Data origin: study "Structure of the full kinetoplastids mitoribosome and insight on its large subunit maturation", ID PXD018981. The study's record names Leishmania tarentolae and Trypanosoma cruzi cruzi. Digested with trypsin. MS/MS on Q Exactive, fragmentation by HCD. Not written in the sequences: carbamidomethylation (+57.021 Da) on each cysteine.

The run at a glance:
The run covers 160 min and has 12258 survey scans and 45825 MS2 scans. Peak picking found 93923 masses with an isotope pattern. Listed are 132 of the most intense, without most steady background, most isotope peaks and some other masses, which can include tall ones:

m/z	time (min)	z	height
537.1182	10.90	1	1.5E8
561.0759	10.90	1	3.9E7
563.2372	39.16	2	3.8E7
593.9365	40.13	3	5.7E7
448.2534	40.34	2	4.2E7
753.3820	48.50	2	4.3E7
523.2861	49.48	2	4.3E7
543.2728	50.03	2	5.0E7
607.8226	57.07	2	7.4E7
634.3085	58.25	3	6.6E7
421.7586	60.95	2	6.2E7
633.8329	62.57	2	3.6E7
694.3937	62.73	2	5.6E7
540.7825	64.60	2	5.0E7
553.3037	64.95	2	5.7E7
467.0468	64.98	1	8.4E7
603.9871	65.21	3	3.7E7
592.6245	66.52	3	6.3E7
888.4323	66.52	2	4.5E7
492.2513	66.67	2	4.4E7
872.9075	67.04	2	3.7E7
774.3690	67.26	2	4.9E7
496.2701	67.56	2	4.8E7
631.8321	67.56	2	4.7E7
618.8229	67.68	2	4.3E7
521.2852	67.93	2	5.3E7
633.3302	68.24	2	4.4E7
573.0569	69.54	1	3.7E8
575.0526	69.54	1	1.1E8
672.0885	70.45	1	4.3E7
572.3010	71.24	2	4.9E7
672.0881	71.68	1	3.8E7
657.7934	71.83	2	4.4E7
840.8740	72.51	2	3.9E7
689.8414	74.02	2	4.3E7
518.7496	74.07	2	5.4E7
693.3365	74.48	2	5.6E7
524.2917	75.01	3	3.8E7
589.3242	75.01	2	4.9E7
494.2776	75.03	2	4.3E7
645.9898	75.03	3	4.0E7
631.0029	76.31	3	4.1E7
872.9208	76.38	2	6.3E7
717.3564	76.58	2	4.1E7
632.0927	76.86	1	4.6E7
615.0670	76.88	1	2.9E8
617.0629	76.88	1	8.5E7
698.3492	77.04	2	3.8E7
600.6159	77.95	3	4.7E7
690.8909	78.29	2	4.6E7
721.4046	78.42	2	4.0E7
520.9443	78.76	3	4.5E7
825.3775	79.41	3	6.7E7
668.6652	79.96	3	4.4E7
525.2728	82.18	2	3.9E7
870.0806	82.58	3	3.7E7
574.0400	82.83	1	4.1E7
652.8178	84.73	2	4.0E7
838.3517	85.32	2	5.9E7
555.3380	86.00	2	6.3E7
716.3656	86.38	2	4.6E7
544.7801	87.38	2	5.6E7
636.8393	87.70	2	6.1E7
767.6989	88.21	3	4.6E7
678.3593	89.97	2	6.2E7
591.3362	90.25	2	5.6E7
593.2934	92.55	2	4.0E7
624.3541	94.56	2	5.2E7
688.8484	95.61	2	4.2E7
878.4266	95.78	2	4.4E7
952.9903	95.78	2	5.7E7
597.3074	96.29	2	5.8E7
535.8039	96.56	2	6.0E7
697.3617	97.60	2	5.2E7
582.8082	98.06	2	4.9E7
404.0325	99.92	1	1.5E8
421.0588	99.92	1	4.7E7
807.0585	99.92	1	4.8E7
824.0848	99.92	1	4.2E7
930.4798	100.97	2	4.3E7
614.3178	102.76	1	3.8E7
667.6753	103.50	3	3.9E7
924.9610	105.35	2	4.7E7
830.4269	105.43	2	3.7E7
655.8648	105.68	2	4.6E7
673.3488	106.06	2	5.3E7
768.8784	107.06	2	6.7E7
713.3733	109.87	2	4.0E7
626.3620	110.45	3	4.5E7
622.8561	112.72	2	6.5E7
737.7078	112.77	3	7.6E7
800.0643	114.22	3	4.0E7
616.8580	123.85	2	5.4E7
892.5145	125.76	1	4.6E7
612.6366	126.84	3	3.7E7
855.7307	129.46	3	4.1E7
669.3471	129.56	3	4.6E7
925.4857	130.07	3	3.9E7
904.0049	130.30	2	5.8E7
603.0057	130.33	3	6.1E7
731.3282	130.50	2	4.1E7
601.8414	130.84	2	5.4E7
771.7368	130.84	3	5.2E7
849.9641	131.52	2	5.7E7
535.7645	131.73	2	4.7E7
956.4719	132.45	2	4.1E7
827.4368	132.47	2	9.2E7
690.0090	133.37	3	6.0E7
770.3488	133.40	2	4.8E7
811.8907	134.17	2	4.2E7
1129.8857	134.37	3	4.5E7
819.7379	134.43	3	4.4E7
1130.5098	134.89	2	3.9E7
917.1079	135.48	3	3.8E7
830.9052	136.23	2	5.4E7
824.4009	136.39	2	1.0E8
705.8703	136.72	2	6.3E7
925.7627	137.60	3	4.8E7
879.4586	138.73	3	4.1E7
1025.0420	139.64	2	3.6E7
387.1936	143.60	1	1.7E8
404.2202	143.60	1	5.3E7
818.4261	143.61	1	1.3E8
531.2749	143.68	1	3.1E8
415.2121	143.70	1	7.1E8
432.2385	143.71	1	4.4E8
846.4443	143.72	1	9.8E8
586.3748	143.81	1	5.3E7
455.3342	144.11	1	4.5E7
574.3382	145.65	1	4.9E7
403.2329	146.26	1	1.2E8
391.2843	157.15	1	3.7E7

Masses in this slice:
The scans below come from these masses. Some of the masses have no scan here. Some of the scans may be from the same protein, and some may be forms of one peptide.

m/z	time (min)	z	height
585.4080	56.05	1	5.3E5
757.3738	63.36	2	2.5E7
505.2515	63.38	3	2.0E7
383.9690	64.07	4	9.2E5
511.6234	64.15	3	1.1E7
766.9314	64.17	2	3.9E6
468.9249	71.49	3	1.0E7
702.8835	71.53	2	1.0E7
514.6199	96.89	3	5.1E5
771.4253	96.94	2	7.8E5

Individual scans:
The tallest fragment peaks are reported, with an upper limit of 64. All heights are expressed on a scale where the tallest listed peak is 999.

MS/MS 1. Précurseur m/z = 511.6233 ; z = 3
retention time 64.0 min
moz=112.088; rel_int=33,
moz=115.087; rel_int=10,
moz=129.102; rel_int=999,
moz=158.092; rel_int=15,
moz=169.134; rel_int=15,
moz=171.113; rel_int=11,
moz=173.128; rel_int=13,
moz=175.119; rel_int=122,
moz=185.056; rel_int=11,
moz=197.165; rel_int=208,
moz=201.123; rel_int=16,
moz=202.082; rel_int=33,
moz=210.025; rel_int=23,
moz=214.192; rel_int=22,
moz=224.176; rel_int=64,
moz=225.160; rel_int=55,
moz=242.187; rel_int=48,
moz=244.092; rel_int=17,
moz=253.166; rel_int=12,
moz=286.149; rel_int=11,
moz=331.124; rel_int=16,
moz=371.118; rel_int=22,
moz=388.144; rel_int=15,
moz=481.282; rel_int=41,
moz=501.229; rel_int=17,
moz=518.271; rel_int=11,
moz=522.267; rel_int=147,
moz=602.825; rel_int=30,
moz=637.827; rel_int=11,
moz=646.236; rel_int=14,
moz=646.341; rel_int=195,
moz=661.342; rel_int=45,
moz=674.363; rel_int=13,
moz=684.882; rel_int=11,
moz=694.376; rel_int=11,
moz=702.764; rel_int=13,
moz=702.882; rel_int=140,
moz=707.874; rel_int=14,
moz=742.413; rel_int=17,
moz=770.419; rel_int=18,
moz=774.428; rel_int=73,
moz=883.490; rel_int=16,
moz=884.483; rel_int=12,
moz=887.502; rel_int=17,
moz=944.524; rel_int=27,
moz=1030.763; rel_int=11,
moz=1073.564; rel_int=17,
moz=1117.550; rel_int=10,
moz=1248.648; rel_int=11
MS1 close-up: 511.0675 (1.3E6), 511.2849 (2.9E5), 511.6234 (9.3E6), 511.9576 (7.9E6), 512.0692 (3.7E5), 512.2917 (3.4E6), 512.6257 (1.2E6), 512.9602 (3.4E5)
Call: KLSNEGILRPYSR
Confidence: 99%
Next best: n/a
From: Ribosomal protein S6 (LtaPh_3404400, A0A640KX95)
Fragment assignments: {"112.088": "imm R-NH3", "158.092": "y_1-NH3", "171.113": "internal GI", "173.128": "internal LS-CO", "175.119": "y_1", "201.123": "internal LS", "202.082": "internal SN", "214.192": "a_2", "224.176": "b_2-H2O", "225.160": "b_2-NH3", "242.187": "b_2", "244.092": "internal NE", "331.124": "internal SNE", "388.144": "internal SNEG", "481.282": "y_8++", "522.267": "y_4", "602.825": "y_10++", "637.827": "y_11-NH3++", "646.341": "y_11++", "661.342": "y_5-NH3", "694.376": "y_12-NH3++", "702.882": "y_12++", "742.413": "b_7", "774.428": "y_6-NH3", "887.502": "y_7-NH3", "944.524": "y_8-NH3"}

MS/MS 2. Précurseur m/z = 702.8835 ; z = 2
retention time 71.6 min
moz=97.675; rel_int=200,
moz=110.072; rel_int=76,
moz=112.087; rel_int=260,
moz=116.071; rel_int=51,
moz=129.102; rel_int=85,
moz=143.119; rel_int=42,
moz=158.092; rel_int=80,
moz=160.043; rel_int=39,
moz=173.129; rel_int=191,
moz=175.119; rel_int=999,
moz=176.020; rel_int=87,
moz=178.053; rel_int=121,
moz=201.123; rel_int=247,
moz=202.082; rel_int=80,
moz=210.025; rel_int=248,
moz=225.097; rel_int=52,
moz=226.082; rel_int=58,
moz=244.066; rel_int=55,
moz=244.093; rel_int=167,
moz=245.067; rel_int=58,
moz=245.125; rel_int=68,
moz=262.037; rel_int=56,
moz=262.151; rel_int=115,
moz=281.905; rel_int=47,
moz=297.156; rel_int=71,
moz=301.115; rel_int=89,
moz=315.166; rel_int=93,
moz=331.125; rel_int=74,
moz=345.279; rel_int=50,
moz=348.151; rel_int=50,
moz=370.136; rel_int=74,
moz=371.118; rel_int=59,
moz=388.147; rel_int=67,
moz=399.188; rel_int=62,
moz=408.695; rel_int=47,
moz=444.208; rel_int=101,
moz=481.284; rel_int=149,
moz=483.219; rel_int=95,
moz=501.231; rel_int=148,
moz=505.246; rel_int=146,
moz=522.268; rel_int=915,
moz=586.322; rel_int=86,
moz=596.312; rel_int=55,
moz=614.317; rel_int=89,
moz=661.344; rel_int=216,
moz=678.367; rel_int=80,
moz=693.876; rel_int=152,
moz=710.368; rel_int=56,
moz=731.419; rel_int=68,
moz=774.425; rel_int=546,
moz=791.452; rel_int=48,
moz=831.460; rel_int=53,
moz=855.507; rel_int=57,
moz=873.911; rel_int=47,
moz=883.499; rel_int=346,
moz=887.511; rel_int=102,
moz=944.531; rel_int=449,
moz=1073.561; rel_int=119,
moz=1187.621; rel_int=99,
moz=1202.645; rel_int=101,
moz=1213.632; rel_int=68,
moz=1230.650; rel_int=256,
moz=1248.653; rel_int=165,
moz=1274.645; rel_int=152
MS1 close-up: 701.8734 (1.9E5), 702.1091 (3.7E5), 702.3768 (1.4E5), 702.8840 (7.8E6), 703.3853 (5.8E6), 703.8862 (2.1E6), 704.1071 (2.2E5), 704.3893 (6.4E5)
Compared with scan 1, this peptide measures about 128.10 Da lighter. The peaks in common include scan 1's y_1, y_4 and y_8++. Moved by the same mass: scan 1's b_7 to 614.317 (b_6 here).
Call: LSNEGILRPYSR
Confidence: 99%
Next best: n/a
From: Ribosomal protein S6 (LtaPh_3404400, A0A640KX95)
Fragment assignments: {"112.087": "imm R-NH3", "158.092": "y_1-NH3", "173.129": "a_2", "175.119": "y_1", "201.123": "b_2", "202.082": "internal SN", "226.082": "internal NE-H2O", "244.093": "internal NE", "245.125": "y_2-NH3", "262.151": "y_2", "297.156": "b_3-H2O", "301.115": "internal NEG", "315.166": "b_3", "331.125": "internal SNE", "388.147": "internal SNEG", "444.208": "b_4", "481.284": "y_8++", "483.219": "b_5-H2O", "501.231": "b_5", "505.246": "y_4-NH3", "522.268": "y_4", "586.322": "a_6", "614.317": "b_6", "661.344": "y_5-NH3", "678.367": "y_5", "693.876": "precursor-H2O++", "710.368": "b_7-NH3", "774.425": "y_6-NH3", "791.452": "y_6", "855.507": "a_8", "883.499": "b_8", "887.511": "y_7-NH3", "944.531": "y_8-NH3", "1187.621": "y_10-NH3", "1202.645": "a_11", "1213.632": "b_11-NH3", "1230.650": "b_11", "1274.645": "y_11-NH3"}

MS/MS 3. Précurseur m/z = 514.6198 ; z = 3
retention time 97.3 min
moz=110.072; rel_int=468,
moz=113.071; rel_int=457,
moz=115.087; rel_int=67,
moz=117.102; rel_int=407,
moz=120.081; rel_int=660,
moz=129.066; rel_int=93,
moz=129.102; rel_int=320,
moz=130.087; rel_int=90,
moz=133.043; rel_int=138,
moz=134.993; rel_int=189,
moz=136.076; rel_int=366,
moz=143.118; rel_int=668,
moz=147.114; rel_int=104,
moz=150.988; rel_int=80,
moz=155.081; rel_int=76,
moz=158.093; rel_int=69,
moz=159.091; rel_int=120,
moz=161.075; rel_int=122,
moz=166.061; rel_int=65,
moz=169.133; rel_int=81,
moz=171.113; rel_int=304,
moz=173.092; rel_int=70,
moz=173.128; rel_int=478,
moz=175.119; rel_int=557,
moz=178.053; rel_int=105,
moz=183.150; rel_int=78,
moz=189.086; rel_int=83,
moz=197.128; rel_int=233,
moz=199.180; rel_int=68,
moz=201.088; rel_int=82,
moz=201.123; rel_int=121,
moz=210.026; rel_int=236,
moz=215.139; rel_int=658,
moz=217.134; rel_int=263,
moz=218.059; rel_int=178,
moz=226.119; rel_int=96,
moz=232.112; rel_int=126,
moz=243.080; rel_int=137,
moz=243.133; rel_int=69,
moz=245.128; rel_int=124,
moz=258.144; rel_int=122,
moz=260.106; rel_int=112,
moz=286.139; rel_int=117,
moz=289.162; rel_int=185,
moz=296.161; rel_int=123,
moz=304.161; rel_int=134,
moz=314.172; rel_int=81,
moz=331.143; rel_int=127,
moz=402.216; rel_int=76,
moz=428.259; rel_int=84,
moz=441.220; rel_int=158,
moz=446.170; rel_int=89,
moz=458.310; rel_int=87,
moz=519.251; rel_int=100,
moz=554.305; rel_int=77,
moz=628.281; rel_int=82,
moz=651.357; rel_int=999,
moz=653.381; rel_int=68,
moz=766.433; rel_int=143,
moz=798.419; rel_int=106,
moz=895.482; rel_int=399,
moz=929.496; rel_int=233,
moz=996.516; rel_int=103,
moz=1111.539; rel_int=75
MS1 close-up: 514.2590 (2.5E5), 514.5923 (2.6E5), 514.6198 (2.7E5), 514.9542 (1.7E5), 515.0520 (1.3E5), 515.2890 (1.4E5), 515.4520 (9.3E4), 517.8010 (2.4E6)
Call: EIAVSIYNHGGLIR
Confidence: 90%
Next best: n/a
From: Ribosomal protein S6 (LtaPh_3404400, A0A640KX95)
Fragment assignments: {"110.072": "imm H", "136.076": "imm Y", "158.093": "y_1-NH3", "175.119": "y_1", "215.139": "a_2", "243.133": "b_2", "258.144": "internal AVS", "296.161": "b_3-H2O", "314.172": "b_3", "458.310": "y_4", "766.433": "y_7", "929.496": "y_8"}
Looks chimeric with: VCGLDTPFPLHER/3 at m/z 514.26, with b_2 260.106, y_2 304.161, y_3 441.220, y_4 554.305, y_5 651.357, y_7 895.482

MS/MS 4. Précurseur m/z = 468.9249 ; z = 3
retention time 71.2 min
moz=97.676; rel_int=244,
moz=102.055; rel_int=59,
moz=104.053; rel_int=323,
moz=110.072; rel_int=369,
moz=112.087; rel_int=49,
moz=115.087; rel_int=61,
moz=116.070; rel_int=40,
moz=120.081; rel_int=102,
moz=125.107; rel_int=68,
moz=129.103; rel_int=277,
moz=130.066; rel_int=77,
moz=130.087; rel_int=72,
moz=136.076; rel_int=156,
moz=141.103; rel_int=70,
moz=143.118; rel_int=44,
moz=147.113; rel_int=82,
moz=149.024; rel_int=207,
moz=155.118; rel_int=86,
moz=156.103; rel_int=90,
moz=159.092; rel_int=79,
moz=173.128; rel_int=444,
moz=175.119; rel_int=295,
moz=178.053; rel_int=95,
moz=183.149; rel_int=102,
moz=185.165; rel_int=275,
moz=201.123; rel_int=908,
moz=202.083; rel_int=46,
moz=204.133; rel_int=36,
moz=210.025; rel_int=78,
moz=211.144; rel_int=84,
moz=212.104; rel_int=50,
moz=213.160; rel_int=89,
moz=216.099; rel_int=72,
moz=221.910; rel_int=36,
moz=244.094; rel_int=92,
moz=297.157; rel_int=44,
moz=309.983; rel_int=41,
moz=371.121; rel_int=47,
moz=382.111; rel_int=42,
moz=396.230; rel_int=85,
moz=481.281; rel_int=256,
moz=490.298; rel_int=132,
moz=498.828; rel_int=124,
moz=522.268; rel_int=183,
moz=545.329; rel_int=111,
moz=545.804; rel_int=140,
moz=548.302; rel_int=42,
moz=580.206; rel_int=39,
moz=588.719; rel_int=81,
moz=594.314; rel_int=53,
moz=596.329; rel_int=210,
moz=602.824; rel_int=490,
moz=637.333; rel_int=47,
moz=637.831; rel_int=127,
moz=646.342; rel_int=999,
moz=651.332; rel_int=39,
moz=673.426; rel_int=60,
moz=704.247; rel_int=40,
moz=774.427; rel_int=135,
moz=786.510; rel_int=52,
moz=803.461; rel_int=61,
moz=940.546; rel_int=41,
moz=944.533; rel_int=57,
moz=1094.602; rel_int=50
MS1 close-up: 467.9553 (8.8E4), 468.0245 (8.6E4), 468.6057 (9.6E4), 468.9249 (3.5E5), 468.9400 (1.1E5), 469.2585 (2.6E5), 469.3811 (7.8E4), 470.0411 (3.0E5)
The same neutral mass as scan 2, in a different charge state and at about the same time. Recurring here: that scan's b_2, y_1, y_4 and y_8++.
Call: LSNEGILRPYSR
Confidence: 99%
Next best: n/a
From: Ribosomal protein S6 (LtaPh_3404400, A0A640KX95)
Fragment assignments: {"102.055": "imm E", "112.087": "imm R-NH3", "136.076": "imm Y", "173.128": "a_2", "175.119": "y_1", "201.123": "b_2", "202.083": "internal SN", "216.099": "internal NE-CO", "244.094": "internal NE", "297.157": "b_3-H2O", "396.230": "y_6++", "481.281": "y_8++", "522.268": "y_4", "545.804": "y_9++", "594.314": "y_10-NH3++", "602.824": "y_10++", "637.333": "y_11-H2O++", "637.831": "y_11-NH3++", "646.342": "y_11++", "774.427": "y_6-NH3", "944.533": "y_8-NH3"}

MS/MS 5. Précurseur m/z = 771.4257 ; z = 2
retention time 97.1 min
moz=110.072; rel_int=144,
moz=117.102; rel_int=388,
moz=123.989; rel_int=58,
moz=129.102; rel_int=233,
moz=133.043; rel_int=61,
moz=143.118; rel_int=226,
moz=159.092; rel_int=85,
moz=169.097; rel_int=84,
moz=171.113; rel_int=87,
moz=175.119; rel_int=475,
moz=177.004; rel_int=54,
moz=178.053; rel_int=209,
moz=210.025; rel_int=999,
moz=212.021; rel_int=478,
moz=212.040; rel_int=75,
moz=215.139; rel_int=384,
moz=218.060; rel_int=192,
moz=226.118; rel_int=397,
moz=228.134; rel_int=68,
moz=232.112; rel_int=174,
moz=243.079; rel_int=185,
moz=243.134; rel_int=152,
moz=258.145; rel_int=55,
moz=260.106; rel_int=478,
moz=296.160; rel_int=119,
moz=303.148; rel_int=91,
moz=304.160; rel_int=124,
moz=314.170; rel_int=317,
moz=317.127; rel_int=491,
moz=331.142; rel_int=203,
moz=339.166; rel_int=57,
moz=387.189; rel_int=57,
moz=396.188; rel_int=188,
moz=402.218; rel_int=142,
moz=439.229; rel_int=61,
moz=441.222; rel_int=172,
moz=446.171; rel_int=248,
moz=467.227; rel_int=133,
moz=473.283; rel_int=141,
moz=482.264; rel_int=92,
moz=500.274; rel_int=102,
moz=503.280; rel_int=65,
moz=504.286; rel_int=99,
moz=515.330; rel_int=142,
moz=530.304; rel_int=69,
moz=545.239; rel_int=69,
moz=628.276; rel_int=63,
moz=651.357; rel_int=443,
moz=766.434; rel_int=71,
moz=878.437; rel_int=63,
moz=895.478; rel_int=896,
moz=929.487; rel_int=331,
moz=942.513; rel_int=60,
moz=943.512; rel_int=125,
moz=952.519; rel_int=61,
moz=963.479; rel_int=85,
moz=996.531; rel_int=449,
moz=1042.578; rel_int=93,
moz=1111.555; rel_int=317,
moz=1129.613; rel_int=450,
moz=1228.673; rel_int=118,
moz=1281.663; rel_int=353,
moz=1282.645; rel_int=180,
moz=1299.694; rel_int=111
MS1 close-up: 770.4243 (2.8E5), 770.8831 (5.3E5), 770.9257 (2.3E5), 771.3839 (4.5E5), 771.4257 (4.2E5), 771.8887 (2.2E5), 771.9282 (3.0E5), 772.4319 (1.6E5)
The same neutral mass as scan 3, at another charge and at about the same time. The peaks in common include scan 3's b_2, b_3, y_1, y_7 and y_8.
Call: EIAVSIYNHGGLIR
Confidence: 99%
Next best: n/a
From: Ribosomal protein S6 (LtaPh_3404400, A0A640KX95)
Fragment assignments: {"110.072": "imm H", "175.119": "y_1", "215.139": "a_2", "228.134": "internal GGL", "243.134": "b_2", "258.145": "internal AVS", "296.160": "b_3-H2O", "314.170": "b_3", "482.264": "b_5-H2O", "500.274": "b_5", "515.330": "y_5", "766.434": "y_7", "929.487": "y_8", "1042.578": "y_9", "1129.613": "y_10", "1228.673": "y_11"}
Looks chimeric with: VCGLDTPFPLHER/2 at m/z 770.88, with b_2 260.106, y_2 304.160, b_3 317.127, y_3 441.222, b_5 545.239, y_5 651.357, y_7 895.478, y_8 996.531, y_9 1111.555, y_11 1281.663

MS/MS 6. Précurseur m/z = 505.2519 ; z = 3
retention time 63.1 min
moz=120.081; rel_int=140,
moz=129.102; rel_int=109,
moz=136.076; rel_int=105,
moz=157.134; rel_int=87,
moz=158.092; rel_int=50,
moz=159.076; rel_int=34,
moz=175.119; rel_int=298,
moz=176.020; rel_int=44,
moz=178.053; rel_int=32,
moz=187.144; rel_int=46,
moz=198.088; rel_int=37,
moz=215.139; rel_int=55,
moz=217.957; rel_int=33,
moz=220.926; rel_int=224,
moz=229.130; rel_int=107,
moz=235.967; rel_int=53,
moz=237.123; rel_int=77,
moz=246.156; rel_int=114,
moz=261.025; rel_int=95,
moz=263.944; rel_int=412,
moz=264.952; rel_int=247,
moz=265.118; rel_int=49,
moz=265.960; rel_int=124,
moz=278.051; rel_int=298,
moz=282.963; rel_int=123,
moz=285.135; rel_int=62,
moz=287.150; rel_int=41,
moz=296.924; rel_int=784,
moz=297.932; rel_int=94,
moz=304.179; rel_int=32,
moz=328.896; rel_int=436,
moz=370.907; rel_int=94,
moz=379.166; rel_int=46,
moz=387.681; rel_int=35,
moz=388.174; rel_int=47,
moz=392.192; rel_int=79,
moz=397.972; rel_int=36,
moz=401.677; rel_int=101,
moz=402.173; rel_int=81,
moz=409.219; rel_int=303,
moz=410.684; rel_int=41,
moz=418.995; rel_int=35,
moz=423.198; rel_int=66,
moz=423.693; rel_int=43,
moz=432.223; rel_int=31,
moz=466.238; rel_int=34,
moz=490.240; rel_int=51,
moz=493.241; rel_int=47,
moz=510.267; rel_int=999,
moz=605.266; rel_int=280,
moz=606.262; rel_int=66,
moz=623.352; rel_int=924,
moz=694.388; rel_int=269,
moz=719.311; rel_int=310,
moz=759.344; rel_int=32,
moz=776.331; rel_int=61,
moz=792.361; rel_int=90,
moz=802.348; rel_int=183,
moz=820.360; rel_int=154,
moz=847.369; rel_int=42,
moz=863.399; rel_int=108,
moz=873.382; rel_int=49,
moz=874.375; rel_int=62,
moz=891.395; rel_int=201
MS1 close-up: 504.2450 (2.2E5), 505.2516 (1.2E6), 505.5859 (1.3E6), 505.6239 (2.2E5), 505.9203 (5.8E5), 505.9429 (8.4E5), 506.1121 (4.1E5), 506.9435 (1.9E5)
Call: FRDADNTAITYAR
Confidence: 99%
Next best: n/a
From: Ribosomal protein S6 (LtaPh_3404400, A0A640KX95)
Fragment assignments: {"120.081": "imm F", "136.076": "imm Y", "158.092": "y_1-NH3", "175.119": "y_1", "187.144": "internal IT-CO", "215.139": "internal IT", "229.130": "y_2-NH3", "237.123": "internal TY-CO", "246.156": "y_2", "265.118": "internal TY", "287.150": "b_2-NH3", "304.179": "b_2", "392.192": "y_3-NH3", "401.677": "b_7-H2O++", "402.173": "b_3-NH3", "409.219": "y_3", "410.684": "b_7++", "490.240": "b_4", "493.241": "y_4-NH3", "510.267": "y_4", "605.266": "b_5", "623.352": "y_5", "694.388": "y_6", "719.311": "b_6", "792.361": "a_7", "802.348": "b_7-H2O", "820.360": "b_7", "863.399": "a_8", "873.382": "b_8-H2O", "874.375": "b_8-NH3", "891.395": "b_8"}

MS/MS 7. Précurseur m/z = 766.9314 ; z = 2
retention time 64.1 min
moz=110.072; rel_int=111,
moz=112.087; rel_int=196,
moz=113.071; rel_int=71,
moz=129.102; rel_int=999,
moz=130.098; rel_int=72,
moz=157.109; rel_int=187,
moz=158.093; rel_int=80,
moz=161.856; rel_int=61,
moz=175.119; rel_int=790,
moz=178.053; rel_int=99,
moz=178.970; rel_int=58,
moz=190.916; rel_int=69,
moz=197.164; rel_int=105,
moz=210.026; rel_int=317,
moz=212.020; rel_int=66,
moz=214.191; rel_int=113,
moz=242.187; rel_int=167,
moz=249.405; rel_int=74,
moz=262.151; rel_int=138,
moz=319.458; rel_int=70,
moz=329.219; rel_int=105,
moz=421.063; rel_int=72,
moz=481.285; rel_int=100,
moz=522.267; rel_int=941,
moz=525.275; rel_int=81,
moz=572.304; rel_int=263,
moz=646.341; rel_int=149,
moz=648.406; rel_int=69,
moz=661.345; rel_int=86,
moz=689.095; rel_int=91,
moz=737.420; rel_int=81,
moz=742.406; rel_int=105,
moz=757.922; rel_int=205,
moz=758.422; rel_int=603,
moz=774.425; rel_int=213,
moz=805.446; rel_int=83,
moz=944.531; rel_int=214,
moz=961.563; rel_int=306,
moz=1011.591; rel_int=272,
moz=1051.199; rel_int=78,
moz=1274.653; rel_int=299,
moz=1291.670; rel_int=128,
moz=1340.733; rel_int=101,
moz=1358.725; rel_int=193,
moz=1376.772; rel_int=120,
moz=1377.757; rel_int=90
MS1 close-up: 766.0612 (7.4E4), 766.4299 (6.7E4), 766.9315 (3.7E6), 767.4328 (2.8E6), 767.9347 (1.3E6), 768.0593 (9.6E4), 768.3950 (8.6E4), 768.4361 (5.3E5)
Same neutral mass as scan 1, at another charge and at about the same time. Shared peaks include scan 1's b_2, b_7, y_1, y_4, y_8++ and y_11++.
Call: KLSNEGILRPYSR
Confidence: 99%
Next best: n/a
From: Ribosomal protein S6 (LtaPh_3404400, A0A640KX95)
Fragment assignments: {"112.087": "imm R-NH3", "157.109": "y_1-H2O", "158.093": "y_1-NH3", "175.119": "y_1", "214.191": "a_2", "242.187": "b_2", "262.151": "y_2", "329.219": "b_3", "481.285": "y_8++", "522.267": "y_4", "572.304": "b_5", "646.341": "y_11++", "661.345": "y_5-NH3", "742.406": "b_7", "757.922": "precursor-H2O++", "758.422": "precursor-NH3++", "774.425": "y_6-NH3", "944.531": "y_8-NH3", "961.563": "y_8", "1011.591": "b_9", "1274.653": "y_11-NH3", "1291.670": "y_11", "1340.733": "b_12-H2O", "1358.725": "b_12"}

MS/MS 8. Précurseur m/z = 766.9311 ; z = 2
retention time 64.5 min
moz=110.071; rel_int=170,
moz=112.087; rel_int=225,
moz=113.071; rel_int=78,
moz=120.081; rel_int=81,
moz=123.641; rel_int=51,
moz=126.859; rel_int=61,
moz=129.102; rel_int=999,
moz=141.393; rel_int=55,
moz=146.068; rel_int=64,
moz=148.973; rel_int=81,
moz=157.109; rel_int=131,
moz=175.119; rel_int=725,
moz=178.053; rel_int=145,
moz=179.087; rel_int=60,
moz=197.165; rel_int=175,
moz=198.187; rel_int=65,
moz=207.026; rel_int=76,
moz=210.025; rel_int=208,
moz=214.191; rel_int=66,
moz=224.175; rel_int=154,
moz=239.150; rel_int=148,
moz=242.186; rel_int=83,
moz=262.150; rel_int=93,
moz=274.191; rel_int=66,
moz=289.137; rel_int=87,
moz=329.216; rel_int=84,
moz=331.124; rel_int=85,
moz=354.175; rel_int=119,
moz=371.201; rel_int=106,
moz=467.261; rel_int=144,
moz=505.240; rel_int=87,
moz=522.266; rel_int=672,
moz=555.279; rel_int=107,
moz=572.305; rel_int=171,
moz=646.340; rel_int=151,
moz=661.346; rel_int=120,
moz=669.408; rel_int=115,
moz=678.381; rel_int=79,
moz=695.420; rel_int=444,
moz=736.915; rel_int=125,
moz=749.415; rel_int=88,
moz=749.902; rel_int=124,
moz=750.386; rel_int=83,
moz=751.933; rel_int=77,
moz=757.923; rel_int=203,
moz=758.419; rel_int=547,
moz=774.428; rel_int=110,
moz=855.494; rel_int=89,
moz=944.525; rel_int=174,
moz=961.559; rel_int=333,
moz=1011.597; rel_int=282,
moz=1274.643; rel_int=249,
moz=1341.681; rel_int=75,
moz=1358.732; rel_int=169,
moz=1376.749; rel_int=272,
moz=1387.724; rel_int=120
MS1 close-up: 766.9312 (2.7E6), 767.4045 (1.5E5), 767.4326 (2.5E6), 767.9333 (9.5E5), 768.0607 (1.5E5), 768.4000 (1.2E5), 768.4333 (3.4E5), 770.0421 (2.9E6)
The same neutral mass as scan 1, at another charge and at about the same time. Recurring here: scan 1's b_2, y_1, y_4 and y_11++.
Call: KLSNEGILRPYSR
Confidence: 99%
Next best: n/a
From: Ribosomal protein S6 (LtaPh_3404400, A0A640KX95)
Fragment assignments: {"112.087": "imm R-NH3", "157.109": "y_1-H2O", "175.119": "y_1", "214.191": "a_2", "224.175": "b_2-H2O", "242.186": "b_2", "262.150": "y_2", "329.216": "b_3", "331.124": "internal SNE", "505.240": "y_4-NH3", "522.266": "y_4", "555.279": "b_5-NH3", "572.305": "b_5", "646.340": "y_11++", "661.346": "y_5-NH3", "757.923": "precursor-H2O++", "758.419": "precursor-NH3++", "774.428": "y_6-NH3", "855.494": "b_8", "944.525": "y_8-NH3", "961.559": "y_8", "1011.597": "b_9", "1274.643": "y_11-NH3", "1358.732": "b_12", "1387.724": "y_12-NH3"}

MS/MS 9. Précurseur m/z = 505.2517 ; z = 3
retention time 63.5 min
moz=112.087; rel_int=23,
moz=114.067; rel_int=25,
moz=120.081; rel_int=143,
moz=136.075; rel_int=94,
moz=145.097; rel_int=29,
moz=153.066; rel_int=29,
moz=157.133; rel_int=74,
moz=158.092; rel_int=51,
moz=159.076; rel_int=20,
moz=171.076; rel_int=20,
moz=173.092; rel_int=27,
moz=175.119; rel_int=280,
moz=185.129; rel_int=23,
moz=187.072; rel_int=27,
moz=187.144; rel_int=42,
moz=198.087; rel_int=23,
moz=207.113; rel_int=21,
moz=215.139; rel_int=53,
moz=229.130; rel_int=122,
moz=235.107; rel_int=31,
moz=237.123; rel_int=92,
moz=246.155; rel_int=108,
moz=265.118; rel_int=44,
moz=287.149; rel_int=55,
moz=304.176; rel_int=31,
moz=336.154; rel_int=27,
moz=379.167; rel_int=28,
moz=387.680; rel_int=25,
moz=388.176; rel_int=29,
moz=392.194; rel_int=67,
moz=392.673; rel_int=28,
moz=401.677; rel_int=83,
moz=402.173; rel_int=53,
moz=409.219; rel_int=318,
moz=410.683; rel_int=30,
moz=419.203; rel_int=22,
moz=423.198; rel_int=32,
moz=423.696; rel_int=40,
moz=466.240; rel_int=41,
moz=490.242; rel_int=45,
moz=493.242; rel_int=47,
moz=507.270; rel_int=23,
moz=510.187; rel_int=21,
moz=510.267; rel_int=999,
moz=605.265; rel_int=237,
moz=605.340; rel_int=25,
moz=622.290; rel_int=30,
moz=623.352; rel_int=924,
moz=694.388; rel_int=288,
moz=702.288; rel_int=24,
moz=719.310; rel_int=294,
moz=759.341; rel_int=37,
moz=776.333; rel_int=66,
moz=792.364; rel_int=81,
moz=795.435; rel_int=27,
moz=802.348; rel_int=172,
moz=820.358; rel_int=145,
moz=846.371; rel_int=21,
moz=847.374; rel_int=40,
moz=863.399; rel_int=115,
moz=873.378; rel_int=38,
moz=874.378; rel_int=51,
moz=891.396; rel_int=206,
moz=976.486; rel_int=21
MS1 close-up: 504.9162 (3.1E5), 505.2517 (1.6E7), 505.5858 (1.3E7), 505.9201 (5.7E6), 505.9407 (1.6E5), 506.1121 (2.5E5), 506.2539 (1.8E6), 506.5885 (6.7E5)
Same precursor as scan 6 and at about the same time. The peaks in common include that scan's b_7++, b_8, y_1, y_2, y_3, y_4, y_5 and y_6.
Call: FRDADNTAITYAR
Confidence: 99%
Next best: n/a
From: Ribosomal protein S6 (LtaPh_3404400, A0A640KX95)
Fragment assignments: {"112.087": "imm R-NH3", "120.081": "imm F", "136.075": "imm Y", "145.097": "internal TA-CO", "157.133": "internal AI-CO", "158.092": "y_1-NH3", "159.076": "internal DA-CO", "173.092": "internal TA", "175.119": "y_1", "185.129": "internal AI", "187.072": "internal DA", "187.144": "internal IT-CO", "207.113": "internal YA-CO", "215.139": "internal IT", "229.130": "y_2-NH3", "235.107": "internal YA", "237.123": "internal TY-CO", "246.155": "y_2", "265.118": "internal TY", "287.149": "b_2-NH3", "304.176": "b_2", "336.154": "internal TYA", "392.194": "y_3-NH3", "401.677": "b_7-H2O++", "402.173": "b_3-NH3", "409.219": "y_3", "410.683": "b_7++", "419.203": "b_3", "490.242": "b_4", "493.242": "y_4-NH3", "510.267": "y_4", "605.265": "b_5", "605.340": "y_5-H2O", "623.352": "y_5", "694.388": "y_6", "702.288": "b_6-NH3", "719.310": "b_6", "792.364": "a_7", "795.435": "y_7", "802.348": "b_7-H2O", "820.358": "b_7", "863.399": "a_8", "873.378": "b_8-H2O", "891.396": "b_8"}

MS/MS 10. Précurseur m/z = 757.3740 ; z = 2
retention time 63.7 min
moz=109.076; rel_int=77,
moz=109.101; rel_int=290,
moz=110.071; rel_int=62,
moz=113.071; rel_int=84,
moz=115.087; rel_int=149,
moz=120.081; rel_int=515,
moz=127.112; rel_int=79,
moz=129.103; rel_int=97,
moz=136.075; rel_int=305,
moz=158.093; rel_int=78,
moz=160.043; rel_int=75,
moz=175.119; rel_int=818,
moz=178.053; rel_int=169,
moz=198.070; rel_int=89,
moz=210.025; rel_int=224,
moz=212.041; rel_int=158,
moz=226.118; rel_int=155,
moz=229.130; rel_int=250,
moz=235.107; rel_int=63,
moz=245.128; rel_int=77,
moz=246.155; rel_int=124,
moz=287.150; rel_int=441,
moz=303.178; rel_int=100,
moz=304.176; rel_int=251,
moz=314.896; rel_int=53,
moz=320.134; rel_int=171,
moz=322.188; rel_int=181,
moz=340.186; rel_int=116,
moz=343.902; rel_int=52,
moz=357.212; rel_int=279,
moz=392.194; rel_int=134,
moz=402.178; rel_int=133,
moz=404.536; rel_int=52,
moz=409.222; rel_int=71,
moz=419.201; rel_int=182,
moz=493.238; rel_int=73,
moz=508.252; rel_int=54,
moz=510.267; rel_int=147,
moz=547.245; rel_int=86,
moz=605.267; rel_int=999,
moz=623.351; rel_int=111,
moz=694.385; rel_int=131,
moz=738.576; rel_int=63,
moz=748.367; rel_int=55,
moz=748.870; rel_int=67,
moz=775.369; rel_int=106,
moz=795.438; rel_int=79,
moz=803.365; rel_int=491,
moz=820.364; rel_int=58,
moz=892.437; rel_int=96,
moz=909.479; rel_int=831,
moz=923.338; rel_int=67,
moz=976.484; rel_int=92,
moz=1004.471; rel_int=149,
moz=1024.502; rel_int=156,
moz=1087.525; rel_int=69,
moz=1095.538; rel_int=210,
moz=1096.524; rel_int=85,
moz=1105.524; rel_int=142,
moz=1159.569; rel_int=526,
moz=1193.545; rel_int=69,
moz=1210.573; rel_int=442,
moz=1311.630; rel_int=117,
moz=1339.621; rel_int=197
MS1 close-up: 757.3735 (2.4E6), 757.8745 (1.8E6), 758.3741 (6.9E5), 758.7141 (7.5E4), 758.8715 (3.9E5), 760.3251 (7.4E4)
Same neutral mass as scan 9, in a different charge state and at about the same time. Shared peaks include scan 9's b_7, y_1, y_2, y_3, y_4, y_5, y_6 and y_7.
Call: FRDADNTAITYAR
Confidence: 99%
Next best: n/a
From: Ribosomal protein S6 (LtaPh_3404400, A0A640KX95)
Fragment assignments: {"120.081": "imm F", "136.075": "imm Y", "158.093": "y_1-NH3", "175.119": "y_1", "229.130": "y_2-NH3", "235.107": "internal YA", "246.155": "y_2", "287.150": "b_2-NH3", "304.176": "b_2", "392.194": "y_3-NH3", "402.178": "b_3-NH3", "409.222": "y_3", "419.201": "b_3", "493.238": "y_4-NH3", "510.267": "y_4", "605.267": "b_5", "623.351": "y_5", "694.385": "y_6", "748.367": "precursor-H2O++", "748.870": "precursor-NH3++", "795.438": "y_7", "820.364": "b_7", "892.437": "y_8-NH3", "909.479": "y_8", "976.484": "a_9", "1004.471": "b_9", "1024.502": "y_9", "1087.525": "b_10-H2O", "1095.538": "y_10", "1105.524": "b_10", "1193.545": "y_11-NH3", "1210.573": "y_11", "1311.630": "a_12", "1339.621": "b_12"}

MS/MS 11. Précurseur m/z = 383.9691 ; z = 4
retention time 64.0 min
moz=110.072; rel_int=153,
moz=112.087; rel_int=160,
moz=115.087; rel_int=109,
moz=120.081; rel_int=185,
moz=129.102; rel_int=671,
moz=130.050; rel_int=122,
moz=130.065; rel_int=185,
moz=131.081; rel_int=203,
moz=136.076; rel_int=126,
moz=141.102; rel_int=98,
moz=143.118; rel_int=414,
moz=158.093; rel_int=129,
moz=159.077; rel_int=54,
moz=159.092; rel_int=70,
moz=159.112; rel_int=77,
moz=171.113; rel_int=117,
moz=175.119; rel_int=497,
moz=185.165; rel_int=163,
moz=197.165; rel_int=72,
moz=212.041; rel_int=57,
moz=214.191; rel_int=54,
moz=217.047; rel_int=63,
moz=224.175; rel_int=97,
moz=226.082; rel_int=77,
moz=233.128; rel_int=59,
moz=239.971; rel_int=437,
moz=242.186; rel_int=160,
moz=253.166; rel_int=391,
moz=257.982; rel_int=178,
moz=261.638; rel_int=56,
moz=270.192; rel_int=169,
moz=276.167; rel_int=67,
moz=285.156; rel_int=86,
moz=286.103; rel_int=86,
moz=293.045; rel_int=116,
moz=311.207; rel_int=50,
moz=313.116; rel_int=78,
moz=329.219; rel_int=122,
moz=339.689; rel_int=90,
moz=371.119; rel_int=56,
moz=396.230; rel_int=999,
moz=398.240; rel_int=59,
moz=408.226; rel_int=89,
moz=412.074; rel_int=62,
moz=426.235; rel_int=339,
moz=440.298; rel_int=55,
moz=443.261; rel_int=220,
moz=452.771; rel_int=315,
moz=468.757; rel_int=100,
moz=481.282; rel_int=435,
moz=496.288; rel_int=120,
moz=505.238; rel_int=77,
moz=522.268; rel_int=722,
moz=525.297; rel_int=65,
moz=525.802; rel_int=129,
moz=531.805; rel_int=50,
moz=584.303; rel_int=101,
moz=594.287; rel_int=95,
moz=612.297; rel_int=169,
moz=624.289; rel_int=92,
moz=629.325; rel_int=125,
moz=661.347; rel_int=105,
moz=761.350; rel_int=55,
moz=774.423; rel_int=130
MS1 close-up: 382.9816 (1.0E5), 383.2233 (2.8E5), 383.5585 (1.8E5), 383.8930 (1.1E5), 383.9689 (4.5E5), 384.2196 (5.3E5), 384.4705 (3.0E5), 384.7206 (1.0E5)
The same neutral mass as scan 8, in a different charge state and at about the same time. Recurring here: scan 8's b_2, b_3, y_1 and y_4.
Call: KLSNEGILRPYSR
Confidence: 99%
Next best: n/a
From: Ribosomal protein S6 (LtaPh_3404400, A0A640KX95)
Fragment assignments: {"112.087": "imm R-NH3", "136.076": "imm Y", "143.118": "internal GI-CO", "158.093": "y_1-NH3", "171.113": "internal GI", "175.119": "y_1", "214.191": "a_2", "224.175": "b_2-H2O", "242.186": "b_2", "261.638": "y_4++", "270.192": "internal LR", "311.207": "b_3-H2O", "329.219": "b_3", "339.689": "y_5++", "396.230": "y_6++", "426.235": "b_4-NH3", "440.298": "internal GILR", "443.261": "b_4", "452.771": "y_7++", "481.282": "y_8++", "505.238": "y_4-NH3", "522.268": "y_4", "612.297": "b_6-NH3", "629.325": "b_6", "661.347": "y_5-NH3", "774.423": "y_6-NH3"}

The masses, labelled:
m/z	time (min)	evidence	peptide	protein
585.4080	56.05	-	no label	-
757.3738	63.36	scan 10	FRDADNTAITYAR	Ribosomal protein S6 (A0A640KX95)
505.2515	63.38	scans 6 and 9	FRDADNTAITYAR	Ribosomal protein S6 (A0A640KX95)
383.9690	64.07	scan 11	KLSNEGILRPYSR	Ribosomal protein S6 (A0A640KX95)
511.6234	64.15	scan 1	KLSNEGILRPYSR	Ribosomal protein S6 (A0A640KX95)
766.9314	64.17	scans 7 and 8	KLSNEGILRPYSR	Ribosomal protein S6 (A0A640KX95)
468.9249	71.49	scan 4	LSNEGILRPYSR	Ribosomal protein S6 (A0A640KX95)
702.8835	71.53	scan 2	LSNEGILRPYSR	Ribosomal protein S6 (A0A640KX95)
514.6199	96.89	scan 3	EIAVSIYNHGGLIR	Ribosomal protein S6 (A0A640KX95)
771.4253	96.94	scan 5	EIAVSIYNHGGLIR	Ribosomal protein S6 (A0A640KX95)

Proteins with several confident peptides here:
- Scans 1, 2, 3, 4, 5, 6, 7, 8, 9, 10 and 11: 4 peptides of Ribosomal protein S6 (LtaPh_3404400, A0A640KX95). These scans cover residues 24-63 of its 159 residues.